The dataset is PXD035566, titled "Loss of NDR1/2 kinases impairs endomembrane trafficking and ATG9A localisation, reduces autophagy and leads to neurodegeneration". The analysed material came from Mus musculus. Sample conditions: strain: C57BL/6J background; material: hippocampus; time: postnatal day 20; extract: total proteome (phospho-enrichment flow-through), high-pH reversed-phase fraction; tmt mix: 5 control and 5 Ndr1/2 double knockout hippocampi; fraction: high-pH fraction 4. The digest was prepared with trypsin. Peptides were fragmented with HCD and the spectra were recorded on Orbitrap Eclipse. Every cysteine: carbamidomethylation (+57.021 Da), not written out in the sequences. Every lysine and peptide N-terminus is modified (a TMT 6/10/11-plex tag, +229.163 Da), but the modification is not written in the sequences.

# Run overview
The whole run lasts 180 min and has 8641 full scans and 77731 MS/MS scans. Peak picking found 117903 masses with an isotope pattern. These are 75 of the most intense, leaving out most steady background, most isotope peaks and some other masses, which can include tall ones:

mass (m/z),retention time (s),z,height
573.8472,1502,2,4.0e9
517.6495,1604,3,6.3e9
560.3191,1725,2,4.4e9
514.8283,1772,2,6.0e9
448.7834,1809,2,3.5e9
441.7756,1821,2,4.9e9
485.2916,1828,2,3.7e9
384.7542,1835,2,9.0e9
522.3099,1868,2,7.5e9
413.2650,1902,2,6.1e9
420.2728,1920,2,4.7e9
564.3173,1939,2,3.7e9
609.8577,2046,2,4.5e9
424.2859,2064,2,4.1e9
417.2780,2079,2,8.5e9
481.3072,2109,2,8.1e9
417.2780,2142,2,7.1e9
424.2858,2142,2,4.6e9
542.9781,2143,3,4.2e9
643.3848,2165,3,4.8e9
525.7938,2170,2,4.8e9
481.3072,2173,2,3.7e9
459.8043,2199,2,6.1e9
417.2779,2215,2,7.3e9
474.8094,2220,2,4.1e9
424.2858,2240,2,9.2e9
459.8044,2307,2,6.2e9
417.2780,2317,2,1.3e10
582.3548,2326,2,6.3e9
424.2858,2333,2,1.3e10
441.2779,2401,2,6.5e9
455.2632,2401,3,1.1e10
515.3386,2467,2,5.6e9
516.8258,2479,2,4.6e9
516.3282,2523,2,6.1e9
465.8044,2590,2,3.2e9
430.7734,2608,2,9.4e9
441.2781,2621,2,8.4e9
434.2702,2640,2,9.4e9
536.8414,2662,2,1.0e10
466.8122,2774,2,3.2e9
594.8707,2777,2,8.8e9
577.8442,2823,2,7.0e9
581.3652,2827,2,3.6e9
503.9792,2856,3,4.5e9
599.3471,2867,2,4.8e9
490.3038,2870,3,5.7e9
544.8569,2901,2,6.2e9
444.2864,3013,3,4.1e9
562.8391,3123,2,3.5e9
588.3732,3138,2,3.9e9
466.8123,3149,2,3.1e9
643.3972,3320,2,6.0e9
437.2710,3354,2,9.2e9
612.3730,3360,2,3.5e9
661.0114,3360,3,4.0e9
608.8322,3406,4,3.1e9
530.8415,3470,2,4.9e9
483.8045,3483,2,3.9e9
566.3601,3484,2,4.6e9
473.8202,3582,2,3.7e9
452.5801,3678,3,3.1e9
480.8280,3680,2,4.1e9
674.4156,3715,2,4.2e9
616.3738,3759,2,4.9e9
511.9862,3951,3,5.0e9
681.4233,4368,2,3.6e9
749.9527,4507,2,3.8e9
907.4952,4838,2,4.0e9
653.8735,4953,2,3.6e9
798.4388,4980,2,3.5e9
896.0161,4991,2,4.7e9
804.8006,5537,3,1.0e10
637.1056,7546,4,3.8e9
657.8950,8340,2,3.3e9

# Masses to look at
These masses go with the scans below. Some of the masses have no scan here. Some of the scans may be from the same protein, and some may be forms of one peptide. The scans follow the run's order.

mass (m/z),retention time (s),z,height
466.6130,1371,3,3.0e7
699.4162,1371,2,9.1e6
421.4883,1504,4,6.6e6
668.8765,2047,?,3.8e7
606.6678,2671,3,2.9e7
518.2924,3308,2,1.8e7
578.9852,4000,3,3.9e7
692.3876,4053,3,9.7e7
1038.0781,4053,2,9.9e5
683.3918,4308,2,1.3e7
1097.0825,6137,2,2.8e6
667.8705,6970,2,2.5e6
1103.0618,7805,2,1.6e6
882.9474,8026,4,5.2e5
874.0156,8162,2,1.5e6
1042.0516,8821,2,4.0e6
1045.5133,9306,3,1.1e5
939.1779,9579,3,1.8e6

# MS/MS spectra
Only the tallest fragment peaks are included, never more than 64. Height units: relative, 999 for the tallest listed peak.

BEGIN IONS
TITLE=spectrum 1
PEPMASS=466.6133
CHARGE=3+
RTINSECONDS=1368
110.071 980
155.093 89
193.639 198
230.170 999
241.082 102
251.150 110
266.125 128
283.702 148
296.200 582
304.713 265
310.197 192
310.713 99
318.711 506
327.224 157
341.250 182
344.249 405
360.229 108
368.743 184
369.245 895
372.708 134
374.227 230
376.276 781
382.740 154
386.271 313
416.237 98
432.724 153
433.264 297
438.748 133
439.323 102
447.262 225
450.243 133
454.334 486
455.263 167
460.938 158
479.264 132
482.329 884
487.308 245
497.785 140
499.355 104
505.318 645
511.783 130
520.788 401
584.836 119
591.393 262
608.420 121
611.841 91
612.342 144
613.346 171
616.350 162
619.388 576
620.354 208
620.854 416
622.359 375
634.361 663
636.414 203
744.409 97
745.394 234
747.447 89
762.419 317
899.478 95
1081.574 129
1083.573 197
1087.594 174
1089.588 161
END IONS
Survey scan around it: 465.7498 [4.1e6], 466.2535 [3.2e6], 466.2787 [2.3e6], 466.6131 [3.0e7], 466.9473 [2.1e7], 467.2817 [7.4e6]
Identified fragments: 376.276 is y1, 505.318 is y2, 634.361 is y3, 762.419 is y4, 899.478 is y5, 450.243 is y5 2+, 386.271 is b1, 193.639 is b1 2+, 499.355 is b2, 636.414 is b3, 318.711 is b3 2+, 382.740 is b4 2+, 447.262 is b5 2+, 511.783 is b6 2+, 487.308 is y2-H2O, 616.350 is y3-H2O, 744.409 is y4-H2O, 745.394 is y4-NH3, 372.708 is y4-H2O 2+, 482.329 is b2-NH3, 619.388 is b3-NH3, 310.197 is b3-NH3 2+, 747.447 is b4-NH3, 374.227 is b4-NH3 2+, 438.748 is b5-NH3 2+, 608.420 is a3, 460.938 is precursor-NH3 3+, 251.150 is internal IH, 266.125 is internal HQ, 110.071 is immonium H, 230.170 is cleaved tag
Best candidate: RIHQEEK
Estimated probability: 99%
Other contenders: none

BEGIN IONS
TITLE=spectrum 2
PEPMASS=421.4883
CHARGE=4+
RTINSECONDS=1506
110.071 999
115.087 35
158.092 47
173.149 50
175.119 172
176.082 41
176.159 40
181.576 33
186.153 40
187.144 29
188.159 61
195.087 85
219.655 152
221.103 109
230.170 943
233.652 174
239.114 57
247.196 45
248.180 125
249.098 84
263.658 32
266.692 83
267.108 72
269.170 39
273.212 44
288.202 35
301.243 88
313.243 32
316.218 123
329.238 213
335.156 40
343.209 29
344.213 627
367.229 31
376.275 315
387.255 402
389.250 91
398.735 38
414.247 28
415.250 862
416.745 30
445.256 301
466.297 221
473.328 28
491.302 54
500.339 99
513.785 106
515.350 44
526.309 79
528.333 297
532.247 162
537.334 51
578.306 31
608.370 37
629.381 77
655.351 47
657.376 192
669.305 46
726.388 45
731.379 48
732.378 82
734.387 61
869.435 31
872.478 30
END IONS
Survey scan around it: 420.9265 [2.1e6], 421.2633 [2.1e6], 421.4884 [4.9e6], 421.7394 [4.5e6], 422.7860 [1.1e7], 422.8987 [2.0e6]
Identified fragments: 376.275 is y1, 266.692 is y2 2+, 416.745 is y5 2+, 445.256 is y6 2+, 513.785 is y7 2+, 578.306 is y8 2+, 344.213 is b1, 415.250 is b2, 528.333 is b3, 657.376 is b4, 515.350 is y2-NH3, 872.478 is y6-NH3, 316.218 is a1, 387.255 is a2, 500.339 is a3, 629.381 is a4, 195.087 is internal HG, 239.114 is internal EH-CO, 249.098 is internal EH-H2O, 267.108 is internal EH, 110.071 is immonium H, 230.170 is cleaved tag
Best candidate: NALEHGGQDRK
Estimated probability: 99%
Other contenders: none

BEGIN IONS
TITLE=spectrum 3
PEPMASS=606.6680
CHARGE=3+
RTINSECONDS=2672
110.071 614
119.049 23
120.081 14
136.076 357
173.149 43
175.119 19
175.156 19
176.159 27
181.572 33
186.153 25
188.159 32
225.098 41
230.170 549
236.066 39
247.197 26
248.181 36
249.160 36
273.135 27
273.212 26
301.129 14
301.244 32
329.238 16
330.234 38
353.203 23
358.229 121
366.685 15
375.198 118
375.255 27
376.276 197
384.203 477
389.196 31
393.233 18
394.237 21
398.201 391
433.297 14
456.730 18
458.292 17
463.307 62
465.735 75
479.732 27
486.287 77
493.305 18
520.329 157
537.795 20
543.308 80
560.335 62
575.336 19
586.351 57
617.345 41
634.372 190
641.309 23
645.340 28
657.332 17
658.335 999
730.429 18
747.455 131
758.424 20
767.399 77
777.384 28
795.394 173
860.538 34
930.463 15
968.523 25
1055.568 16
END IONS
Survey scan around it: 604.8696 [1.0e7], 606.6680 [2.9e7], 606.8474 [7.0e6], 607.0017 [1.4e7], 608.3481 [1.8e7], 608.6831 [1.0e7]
Identified fragments: 376.276 is y1, 463.307 is y2, 520.329 is y3, 634.372 is y4, 747.455 is y5, 860.538 is y6, 358.229 is b1, 486.287 is b2, 543.308 is b3, 658.335 is b4, 795.394 is b5, 398.201 is b5 2+, 479.732 is b6 2+, 617.345 is y4-NH3, 730.429 is y5-NH3, 641.309 is b4-NH3, 777.384 is b5-H2O, 389.196 is b5-H2O 2+, 330.234 is a1, 458.292 is a2, 767.399 is a5, 273.135 is internal HY-CO, 301.129 is internal HY, 110.071 is immonium H, 136.076 is immonium Y, 230.170 is cleaved tag
Best candidate: QQGDHYILNGSK
Estimated probability: 99%
Other contenders: none

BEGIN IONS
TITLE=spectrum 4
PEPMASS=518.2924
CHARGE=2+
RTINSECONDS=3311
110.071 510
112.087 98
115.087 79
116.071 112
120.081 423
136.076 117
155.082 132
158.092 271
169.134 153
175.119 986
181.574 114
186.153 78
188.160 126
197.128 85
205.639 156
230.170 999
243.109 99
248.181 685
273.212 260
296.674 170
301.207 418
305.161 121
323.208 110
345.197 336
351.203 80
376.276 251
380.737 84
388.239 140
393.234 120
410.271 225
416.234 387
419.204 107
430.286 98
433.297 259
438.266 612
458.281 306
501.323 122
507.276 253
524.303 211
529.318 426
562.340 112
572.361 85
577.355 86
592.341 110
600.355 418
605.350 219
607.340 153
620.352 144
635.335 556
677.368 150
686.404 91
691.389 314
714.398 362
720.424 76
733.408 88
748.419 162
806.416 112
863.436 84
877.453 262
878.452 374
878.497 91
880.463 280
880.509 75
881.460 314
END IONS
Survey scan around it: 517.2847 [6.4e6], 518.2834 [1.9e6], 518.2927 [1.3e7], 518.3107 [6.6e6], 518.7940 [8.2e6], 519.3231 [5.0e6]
Identified fragments: 175.119 is y1, 620.352 is y5, 416.234 is b2, 529.318 is b3, 600.355 is b4, 714.398 is b5, 158.092 is y1-NH3, 305.161 is y2-NH3, 419.204 is y3-NH3, 388.239 is a2, 501.323 is a3, 572.361 is a4, 686.404 is a5, 112.087 is immonium R-NH3, 120.081 is immonium F, 230.170 is cleaved tag
Best candidate: GELANFR
Estimated probability: 90%
Other contenders: none

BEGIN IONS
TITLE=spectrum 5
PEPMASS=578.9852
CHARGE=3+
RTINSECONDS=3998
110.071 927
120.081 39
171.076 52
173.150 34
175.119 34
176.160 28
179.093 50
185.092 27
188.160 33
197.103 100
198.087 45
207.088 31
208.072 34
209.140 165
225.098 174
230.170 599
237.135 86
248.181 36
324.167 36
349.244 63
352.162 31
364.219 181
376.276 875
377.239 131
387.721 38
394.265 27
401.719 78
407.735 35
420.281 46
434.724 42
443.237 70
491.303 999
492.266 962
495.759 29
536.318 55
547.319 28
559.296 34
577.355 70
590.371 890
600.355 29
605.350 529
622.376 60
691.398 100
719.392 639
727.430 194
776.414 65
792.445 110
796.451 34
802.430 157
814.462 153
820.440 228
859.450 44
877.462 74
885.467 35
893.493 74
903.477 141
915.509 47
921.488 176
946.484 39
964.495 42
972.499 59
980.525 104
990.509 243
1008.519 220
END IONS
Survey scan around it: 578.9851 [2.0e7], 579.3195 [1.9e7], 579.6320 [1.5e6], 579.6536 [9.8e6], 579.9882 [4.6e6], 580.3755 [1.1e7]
Identified fragments: 376.276 is y1, 491.303 is y2, 590.371 is y3, 727.430 is y4, 364.219 is y4 2+, 814.462 is y5, 407.735 is y5 2+, 915.509 is y6, 377.239 is b1, 492.266 is b2, 605.350 is b3, 719.392 is b4, 820.440 is b5, 921.488 is b6, 1008.519 is b7, 796.451 is y5-H2O, 802.430 is b5-H2O, 903.477 is b6-H2O, 990.509 is b7-H2O, 349.244 is a1, 577.355 is a3, 691.398 is a4, 792.445 is a5, 893.493 is a6, 980.525 is a7, 197.103 is internal SH-CO, 207.088 is internal SH-H2O, 209.140 is internal HV-CO, 225.098 is internal SH, 237.135 is internal HV, 324.167 is internal SHV, 352.162 is internal HVD, 110.071 is immonium H, 120.081 is immonium F, 230.170 is cleaved tag
Best candidate: FDLNTTSHVDK
Estimated probability: 99%
Other contenders: none

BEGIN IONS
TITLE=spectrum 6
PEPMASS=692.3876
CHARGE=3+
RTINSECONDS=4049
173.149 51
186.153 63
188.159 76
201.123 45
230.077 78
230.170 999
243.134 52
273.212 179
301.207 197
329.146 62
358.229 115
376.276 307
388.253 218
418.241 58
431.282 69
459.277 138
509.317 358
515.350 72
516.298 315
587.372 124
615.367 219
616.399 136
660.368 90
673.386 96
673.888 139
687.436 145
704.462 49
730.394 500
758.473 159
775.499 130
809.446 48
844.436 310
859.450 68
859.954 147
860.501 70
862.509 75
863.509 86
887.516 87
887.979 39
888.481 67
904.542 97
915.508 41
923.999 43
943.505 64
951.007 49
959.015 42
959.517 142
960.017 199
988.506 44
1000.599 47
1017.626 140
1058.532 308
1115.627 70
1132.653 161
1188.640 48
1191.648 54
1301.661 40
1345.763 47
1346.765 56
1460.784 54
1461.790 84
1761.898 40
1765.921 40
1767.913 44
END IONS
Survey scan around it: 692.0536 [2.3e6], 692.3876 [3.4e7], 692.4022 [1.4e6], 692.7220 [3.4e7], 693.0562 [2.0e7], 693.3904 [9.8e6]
Identified fragments: 376.276 is y1, 704.462 is y4, 775.499 is y5, 388.253 is y5 2+, 904.542 is y6, 1017.626 is y7, 509.317 is y7 2+, 1132.653 is y8, 1345.763 is y10, 673.386 is y10 2+, 1460.784 is y11, 887.979 is y15 2+, 301.207 is b1, 358.229 is b2, 459.277 is b3, 516.298 is b4, 615.367 is b5, 730.394 is b6, 844.436 is b7, 943.505 is b8, 1058.532 is b9, 515.350 is y2-NH3, 616.399 is y3-NH3, 687.436 is y4-NH3, 758.473 is y5-NH3, 887.516 is y6-NH3, 1000.599 is y7-NH3, 1115.627 is y8-NH3, 273.212 is a1, 431.282 is a3, 587.372 is a5, 915.508 is a8, 230.077 is internal DN, 243.134 is internal LE, 329.146 is internal VDN, 230.170 is cleaved tag, 673.888 is y10 2+ 13C, 888.481 is y15 2+ 13C, 1346.765 is y10 13C, 1461.790 is y11 13C
Best candidate: AGTGVDNVDLEAATRK
Estimated probability: 99%
Other contenders: none

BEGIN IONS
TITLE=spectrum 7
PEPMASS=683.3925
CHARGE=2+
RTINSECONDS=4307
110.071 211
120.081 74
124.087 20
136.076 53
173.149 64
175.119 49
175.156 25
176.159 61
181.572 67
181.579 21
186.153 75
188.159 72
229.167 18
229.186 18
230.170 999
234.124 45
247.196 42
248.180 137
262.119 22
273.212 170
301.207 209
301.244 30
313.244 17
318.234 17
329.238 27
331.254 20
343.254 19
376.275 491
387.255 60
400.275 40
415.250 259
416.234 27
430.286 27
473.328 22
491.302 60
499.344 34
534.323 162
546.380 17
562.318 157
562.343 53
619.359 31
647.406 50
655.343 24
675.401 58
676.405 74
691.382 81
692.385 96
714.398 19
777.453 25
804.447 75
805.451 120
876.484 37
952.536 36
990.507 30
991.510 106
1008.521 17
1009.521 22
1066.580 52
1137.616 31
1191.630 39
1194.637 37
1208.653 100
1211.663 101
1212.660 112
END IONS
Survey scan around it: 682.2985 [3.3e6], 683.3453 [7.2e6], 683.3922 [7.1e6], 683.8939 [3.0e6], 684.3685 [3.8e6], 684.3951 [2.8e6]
Identified fragments: 376.275 is y1, 491.302 is y2, 562.343 is y3, 691.382 is y4, 301.207 is b1, 415.250 is b2, 562.318 is b3, 675.401 is b4, 804.447 is b5, 990.507 is b7, 273.212 is a1, 387.255 is a2, 534.323 is a3, 647.406 is a4, 120.081 is immonium F, 230.170 is cleaved tag
Best candidate: ANFIEADK
Estimated probability: 99%
Other contenders: none

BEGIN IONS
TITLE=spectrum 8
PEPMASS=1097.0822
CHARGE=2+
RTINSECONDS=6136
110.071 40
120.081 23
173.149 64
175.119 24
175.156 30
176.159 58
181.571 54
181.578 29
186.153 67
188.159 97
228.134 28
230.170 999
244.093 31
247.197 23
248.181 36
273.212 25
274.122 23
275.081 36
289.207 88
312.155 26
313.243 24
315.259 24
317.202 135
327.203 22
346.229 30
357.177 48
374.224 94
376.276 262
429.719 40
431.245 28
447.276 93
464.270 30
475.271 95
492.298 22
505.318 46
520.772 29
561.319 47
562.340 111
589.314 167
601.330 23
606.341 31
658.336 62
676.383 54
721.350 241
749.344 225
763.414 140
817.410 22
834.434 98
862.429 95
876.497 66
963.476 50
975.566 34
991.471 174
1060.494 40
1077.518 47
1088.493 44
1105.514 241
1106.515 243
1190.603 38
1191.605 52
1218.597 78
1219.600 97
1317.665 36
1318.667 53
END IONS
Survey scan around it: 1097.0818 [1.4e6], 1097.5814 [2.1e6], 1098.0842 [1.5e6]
Identified fragments: 376.276 is y1, 505.318 is y2, 562.340 is y3, 676.383 is y4, 763.414 is y5, 876.497 is y6, 975.566 is y7, 317.202 is b1, 374.224 is b2, 475.271 is b3, 589.314 is b4, 749.344 is b5, 862.429 is b6, 991.471 is b7, 1105.514 is b8, 1218.597 is b9, 1317.665 is b10, 1088.493 is b8-NH3, 289.207 is a1, 346.229 is a2, 447.276 is a3, 561.319 is a4, 721.350 is a5, 834.434 is a6, 963.476 is a7, 1077.518 is a8, 1190.603 is a9, 228.134 is internal NL, 244.093 is internal EN, 274.122 is internal CL, 275.081 is internal NC, 327.203 is internal NLV, 357.177 is internal LEN, 230.170 is cleaved tag, 1106.515 is b8 13C, 1191.605 is a9 13C, 1219.600 is b9 13C, 1318.667 is b10 13C
Best candidate: SGTNCLENLVISNGEK
Estimated probability: 99%
Other contenders: none

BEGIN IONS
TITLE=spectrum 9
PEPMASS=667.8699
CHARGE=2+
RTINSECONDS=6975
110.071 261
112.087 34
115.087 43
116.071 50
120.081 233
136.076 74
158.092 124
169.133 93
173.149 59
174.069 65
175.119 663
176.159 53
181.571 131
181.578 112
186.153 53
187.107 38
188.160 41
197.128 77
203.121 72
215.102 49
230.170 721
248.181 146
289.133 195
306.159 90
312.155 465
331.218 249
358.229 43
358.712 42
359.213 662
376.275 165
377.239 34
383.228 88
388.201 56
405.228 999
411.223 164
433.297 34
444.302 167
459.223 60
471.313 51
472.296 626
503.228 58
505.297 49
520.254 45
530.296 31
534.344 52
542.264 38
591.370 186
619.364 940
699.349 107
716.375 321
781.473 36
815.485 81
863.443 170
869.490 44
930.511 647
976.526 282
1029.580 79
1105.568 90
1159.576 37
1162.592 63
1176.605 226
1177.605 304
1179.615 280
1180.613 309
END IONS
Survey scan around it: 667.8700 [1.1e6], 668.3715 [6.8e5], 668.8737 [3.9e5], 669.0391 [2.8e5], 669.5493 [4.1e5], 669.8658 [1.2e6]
Identified fragments: 175.119 is y1, 306.159 is y2, 405.228 is y3, 520.254 is y4, 716.375 is y6, 863.443 is y7, 976.526 is y8, 359.213 is b1, 472.296 is b2, 619.364 is b3, 815.485 is b5, 930.511 is b6, 1029.580 is b7, 158.092 is y1-NH3, 289.133 is y2-NH3, 388.201 is y3-NH3, 503.228 is y4-NH3, 699.349 is y6-NH3, 331.218 is a1, 444.302 is a2, 591.370 is a3, 169.133 is internal PV-CO, 187.107 is internal VD-CO, 197.128 is internal PV, 215.102 is internal VD, 312.155 is internal PVD, 411.223 is internal PVDV, 459.223 is internal FPVD, 542.264 is internal PVDVM, 112.087 is immonium R-NH3, 120.081 is immonium F, 230.170 is cleaved tag
Best candidate: ELFPVDVMR
Estimated probability: 99%
Other contenders: none

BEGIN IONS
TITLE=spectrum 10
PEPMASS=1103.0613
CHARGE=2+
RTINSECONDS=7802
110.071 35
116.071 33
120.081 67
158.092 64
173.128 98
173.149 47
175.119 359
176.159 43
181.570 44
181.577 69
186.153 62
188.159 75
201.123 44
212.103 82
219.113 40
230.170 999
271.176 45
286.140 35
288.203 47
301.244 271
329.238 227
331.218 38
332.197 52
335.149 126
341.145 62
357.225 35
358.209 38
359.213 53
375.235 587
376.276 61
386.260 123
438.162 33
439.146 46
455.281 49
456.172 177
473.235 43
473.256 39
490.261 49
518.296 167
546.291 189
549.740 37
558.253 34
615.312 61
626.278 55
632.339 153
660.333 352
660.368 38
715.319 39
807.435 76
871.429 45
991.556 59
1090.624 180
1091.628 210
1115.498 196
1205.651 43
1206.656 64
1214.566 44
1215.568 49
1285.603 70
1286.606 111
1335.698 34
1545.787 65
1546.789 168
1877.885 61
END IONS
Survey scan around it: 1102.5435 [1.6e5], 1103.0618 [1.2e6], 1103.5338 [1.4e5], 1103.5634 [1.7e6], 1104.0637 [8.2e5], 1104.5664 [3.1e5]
Identified fragments: 175.119 is y1, 288.203 is y2, 375.235 is y3, 490.261 is y4, 660.368 is y6, 807.435 is y7, 991.556 is y9, 1090.624 is y10, 1205.651 is y11, 329.238 is b1, 386.260 is b2, 546.291 is b3, 660.333 is b4, 871.429 is b6, 1115.498 is b8, 1214.566 is b9, 1285.603 is b10, 158.092 is y1-NH3, 271.176 is y2-NH3, 357.225 is y3-H2O, 358.209 is y3-NH3, 473.235 is y4-NH3, 301.244 is a1, 518.296 is a3, 632.339 is a4, 173.128 is internal SL-CO, 201.123 is internal SL, 212.103 is internal NP, 219.113 is internal FA, 286.140 is internal DVA, 332.197 is internal AIF, 341.145 is internal PNE, 456.172 is internal PNED, 626.278 is internal PNEDVA, 120.081 is immonium F, 230.170 is cleaved tag, 1091.628 is y10 13C, 1215.568 is b9 13C
Best candidate: VGCNPNEDVAIFAVDSLR
Estimated probability: 99%
Other contenders: none

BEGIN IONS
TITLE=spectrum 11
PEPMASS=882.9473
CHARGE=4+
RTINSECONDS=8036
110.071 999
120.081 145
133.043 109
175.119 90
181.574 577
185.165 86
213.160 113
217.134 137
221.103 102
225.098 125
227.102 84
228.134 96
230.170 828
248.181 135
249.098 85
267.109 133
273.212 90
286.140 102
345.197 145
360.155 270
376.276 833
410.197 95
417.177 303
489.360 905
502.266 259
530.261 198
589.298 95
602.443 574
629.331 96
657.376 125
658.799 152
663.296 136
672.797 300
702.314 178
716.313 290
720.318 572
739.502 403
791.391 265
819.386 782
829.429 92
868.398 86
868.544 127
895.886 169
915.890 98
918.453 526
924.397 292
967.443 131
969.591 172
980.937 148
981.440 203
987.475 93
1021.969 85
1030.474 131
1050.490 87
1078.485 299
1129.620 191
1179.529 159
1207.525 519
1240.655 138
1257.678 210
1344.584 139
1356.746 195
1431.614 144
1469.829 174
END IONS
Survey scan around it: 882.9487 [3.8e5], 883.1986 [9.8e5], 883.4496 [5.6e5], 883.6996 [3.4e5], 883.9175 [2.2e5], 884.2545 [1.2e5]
Identified fragments: 376.276 is y1, 489.360 is y2, 602.443 is y3, 739.502 is y4, 868.544 is y5, 969.591 is y6, 1129.620 is y7, 1257.678 is y8, 1356.746 is y9, 1469.829 is y10, 345.197 is b1, 663.296 is b4, 720.318 is b5, 819.386 is b6, 918.453 is b7, 1078.485 is b8, 1207.525 is b9, 1344.584 is b10, 672.797 is b10 2+, 1431.614 is b11, 716.313 is b11 2+, 895.886 is b14 2+, 924.397 is b15 2+, 980.937 is b16 2+, 1030.474 is b17 2+, 1240.655 is y8-NH3, 791.391 is a6, 1050.490 is a8, 1179.529 is a9, 185.165 is internal IV-CO, 213.160 is internal IV, 225.098 is internal HS, 228.134 is internal VQ, 249.098 is internal EH-H2O, 267.109 is internal EH, 286.140 is internal DGI, 360.155 is internal PFD, 417.177 is internal PFDG, 530.261 is internal PFDGI, 629.331 is internal PFDGIV, 110.071 is immonium H, 120.081 is immonium F, 133.043 is immonium C(cam), 230.170 is cleaved tag, 981.440 is b16 2+ 13C
Best candidate: DGTCGVVCEHSPFDGIVLVQCTEHLLK
Estimated probability: 99%
Other contenders: none

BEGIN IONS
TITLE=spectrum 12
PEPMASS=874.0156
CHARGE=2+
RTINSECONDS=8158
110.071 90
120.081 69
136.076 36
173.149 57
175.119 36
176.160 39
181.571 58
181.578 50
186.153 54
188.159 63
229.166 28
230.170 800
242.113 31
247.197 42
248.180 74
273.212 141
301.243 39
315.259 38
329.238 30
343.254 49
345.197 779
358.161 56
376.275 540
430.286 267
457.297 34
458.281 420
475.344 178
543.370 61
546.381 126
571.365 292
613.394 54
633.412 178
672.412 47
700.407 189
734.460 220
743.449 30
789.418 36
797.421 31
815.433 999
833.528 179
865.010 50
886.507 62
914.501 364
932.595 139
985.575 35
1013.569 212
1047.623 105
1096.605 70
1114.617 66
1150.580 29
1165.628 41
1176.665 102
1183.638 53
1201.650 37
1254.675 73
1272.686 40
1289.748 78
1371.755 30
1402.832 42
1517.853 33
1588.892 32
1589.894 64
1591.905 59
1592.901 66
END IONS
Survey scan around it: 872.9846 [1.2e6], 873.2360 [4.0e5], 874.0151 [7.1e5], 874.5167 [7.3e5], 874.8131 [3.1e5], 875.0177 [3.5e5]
Identified fragments: 376.275 is y1, 475.344 is y2, 546.381 is y3, 633.412 is y4, 734.460 is y5, 833.528 is y6, 932.595 is y7, 1047.623 is y8, 1176.665 is y9, 1289.748 is y10, 1402.832 is y11, 345.197 is b1, 458.281 is b2, 571.365 is b3, 700.407 is b4, 815.433 is b5, 914.501 is b6, 1013.569 is b7, 1114.617 is b8, 1201.650 is b9, 1272.686 is b10, 1371.755 is b11, 797.421 is b5-H2O, 1096.605 is b8-H2O, 1183.638 is b9-H2O, 1254.675 is b10-H2O, 430.286 is a2, 543.370 is a3, 672.412 is a4, 886.507 is a6, 985.575 is a7, 865.010 is precursor-H2O 2+, 358.161 is internal LED, 230.170 is cleaved tag
Best candidate: DILEDVVTSAVK
Estimated probability: 99%
Other contenders: none

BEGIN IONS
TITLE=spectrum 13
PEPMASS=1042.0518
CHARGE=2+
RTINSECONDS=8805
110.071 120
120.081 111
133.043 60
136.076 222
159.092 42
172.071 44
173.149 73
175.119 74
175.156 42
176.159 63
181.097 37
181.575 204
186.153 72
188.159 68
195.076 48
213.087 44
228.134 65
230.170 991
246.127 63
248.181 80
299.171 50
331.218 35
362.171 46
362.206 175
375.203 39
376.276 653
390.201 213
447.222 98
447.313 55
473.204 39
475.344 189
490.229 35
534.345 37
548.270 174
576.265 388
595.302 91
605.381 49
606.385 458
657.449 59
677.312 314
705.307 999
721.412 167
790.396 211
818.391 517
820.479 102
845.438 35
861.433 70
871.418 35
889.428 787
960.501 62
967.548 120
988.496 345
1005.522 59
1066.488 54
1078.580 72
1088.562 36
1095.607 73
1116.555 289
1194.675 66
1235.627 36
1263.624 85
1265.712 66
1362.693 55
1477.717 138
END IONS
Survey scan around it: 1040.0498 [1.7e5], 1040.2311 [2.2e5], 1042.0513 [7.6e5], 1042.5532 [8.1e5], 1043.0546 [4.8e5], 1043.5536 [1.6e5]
Identified fragments: 376.276 is y1, 475.344 is y2, 606.385 is y3, 721.412 is y4, 820.479 is y5, 967.548 is y6, 1095.607 is y7, 1194.675 is y8, 1265.712 is y9, 390.201 is b1, 447.222 is b2, 576.265 is b3, 705.307 is b4, 818.391 is b5, 889.428 is b6, 988.496 is b7, 1116.555 is b8, 1263.624 is b9, 1362.693 is b10, 1477.717 is b11, 1078.580 is y7-NH3, 871.418 is b6-H2O, 362.206 is a1, 548.270 is a3, 677.312 is a4, 790.396 is a5, 861.433 is a6, 960.501 is a7, 1088.562 is a8, 1235.627 is a9, 228.134 is internal VQ, 299.171 is internal AVQ, 362.171 is internal FVD, 375.203 is internal VQF, 490.229 is internal QFVD, 120.081 is immonium F, 133.043 is immonium C(cam), 230.170 is cleaved tag
Best candidate: CGEEIAVQFVDMVK
Estimated probability: 99%
Other contenders: none

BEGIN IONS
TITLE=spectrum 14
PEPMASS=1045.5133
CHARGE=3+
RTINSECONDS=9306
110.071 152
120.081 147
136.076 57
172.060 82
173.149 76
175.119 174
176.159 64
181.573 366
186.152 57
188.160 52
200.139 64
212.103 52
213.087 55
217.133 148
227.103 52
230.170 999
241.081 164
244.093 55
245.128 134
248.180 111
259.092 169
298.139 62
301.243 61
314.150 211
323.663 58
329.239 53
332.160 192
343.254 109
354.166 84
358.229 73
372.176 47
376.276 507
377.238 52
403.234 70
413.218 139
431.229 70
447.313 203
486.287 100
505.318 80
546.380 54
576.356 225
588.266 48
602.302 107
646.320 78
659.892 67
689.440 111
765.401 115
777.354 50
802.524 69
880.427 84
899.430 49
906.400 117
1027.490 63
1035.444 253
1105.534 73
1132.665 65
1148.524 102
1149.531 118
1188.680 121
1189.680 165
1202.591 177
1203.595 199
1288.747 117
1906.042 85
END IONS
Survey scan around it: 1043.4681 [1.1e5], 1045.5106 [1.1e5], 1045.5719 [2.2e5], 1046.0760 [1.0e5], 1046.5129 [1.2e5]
Identified fragments: 376.276 is y1, 505.318 is y2, 765.401 is y4, 880.427 is y5, 1105.534 is y7, 1202.591 is y8, 358.229 is b1, 486.287 is b2, 646.320 is b3, 777.354 is b4, 906.400 is b5, 1035.444 is b6, 1148.524 is b7, 354.166 is internal EEL-H2O, 372.176 is internal EEL, 230.170 is cleaved tag, 1149.531 is b7 13C, 1203.595 is y8 13C
Best candidate: QQCMEELVNLITQDPPQDMEEK via the M+1 peak
Estimated probability: 99%
Other contenders: none

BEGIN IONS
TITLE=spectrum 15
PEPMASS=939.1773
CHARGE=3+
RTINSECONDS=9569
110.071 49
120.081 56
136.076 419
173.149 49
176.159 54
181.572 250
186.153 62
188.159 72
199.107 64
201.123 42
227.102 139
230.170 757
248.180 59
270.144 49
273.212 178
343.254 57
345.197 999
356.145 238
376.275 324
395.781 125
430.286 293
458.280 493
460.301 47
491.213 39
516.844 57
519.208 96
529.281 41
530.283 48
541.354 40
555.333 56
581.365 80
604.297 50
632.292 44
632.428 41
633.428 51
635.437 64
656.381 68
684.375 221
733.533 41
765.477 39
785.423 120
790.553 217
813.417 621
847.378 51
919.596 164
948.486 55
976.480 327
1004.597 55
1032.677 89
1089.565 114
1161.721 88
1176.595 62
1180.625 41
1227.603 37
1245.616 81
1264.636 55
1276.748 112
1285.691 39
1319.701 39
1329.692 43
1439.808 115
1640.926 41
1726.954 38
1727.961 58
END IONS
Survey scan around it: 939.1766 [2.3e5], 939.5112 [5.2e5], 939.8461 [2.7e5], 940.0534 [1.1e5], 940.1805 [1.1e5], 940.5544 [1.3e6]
Identified fragments: 376.275 is y1, 733.533 is y2, 790.553 is y3, 395.781 is y3 2+, 919.596 is y4, 460.301 is y4 2+, 1032.677 is y5, 516.844 is y5 2+, 1161.721 is y6, 581.365 is y6 2+, 1276.748 is y7, 1439.808 is y8, 1726.954 is y11, 345.197 is b1, 458.280 is b2, 555.333 is b3, 684.375 is b4, 813.417 is b5, 976.480 is b6, 1089.565 is b7, 1176.595 is b8, 1245.616 is b9-H2O, 430.286 is a2, 656.381 is a4, 785.423 is a5, 948.486 is a6, 199.107 is internal PE-CO, 201.123 is internal LS, 227.102 is internal PE, 356.145 is internal PEE, 519.208 is internal PEEY, 632.292 is internal PEEYL, 136.076 is immonium Y, 230.170 is cleaved tag, 1727.961 is y11 13C
Best candidate: DLPEEYLSSIYDEIEGKK
Estimated probability: 99%
Other contenders: none

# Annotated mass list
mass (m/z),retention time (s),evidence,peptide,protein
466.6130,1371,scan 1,RIHQEEK,Septin8
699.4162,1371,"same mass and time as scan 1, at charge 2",RIHQEEK,Septin8
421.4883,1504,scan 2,NALEHGGQDRK,Ppp6r2
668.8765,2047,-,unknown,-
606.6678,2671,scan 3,QQGDHYILNGSK,Acad8
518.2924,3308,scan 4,GELANFR,Arfgef2 (or a close relative)
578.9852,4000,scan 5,FDLNTTSHVDK,Ppp6r2
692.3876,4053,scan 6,AGTGVDNVDLEAATRK,Phgdh
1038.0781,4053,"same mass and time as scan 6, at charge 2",AGTGVDNVDLEAATRK,Phgdh
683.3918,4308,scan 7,ANFIEADK,Arfgef2
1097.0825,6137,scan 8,SGTNCLENLVISNGEK,Arfgef2
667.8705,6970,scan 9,ELFPVDVMR,Acad8
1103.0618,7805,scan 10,VGCNPNEDVAIFAVDSLR,Arfgef2 (or a close relative)
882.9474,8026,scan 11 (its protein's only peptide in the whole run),DGTCGVVCEHSPFDGIVLVQCTEHLLK,Chat (rests on one peptide)
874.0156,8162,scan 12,DILEDVVTSAVK,Arfgef2
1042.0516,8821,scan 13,CGEEIAVQFVDMVK,Phgdh
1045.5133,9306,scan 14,QQCMEELVNLITQDPPQDMEEK via the M+1 peak,Ppp6r2
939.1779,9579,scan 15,DLPEEYLSSIYDEIEGKK,Arfgef2

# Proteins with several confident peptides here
- Scans 2, 5 and 14: 3 peptides of Serine/threonine-protein phosphatase 6 regulatory subunit 2 (Ppp6r2, Q8R3Q2). These scans cover residues 5-15, 51-72 and 643-653 of its 923 residues.
- Scans 3 and 9: 2 peptides of Isobutyryl-CoA dehydrogenase, mitochondrial (Acad8, Q9D7B6). These scans cover residues 69-77 and 176-187 of its 413 residues.
- Scans 4, 7, 8, 10, 12 and 15: 6 peptides of Brefeldin A-inhibited guanine nucleotide-exchange protein 2 (Arfgef2, A2A5R2). These scans cover residues 60-67, 298-309, 816-833, 1152-1169, 1179-1185 and 1453-1468 of its 1792 residues. 2 of the peptides could also come from a close relative.
- Scans 6 and 13: 2 peptides of D-3-phosphoglycerate dehydrogenase (Phgdh, Q61753). These scans cover residues 76-91 and 295-308 of its 533 residues.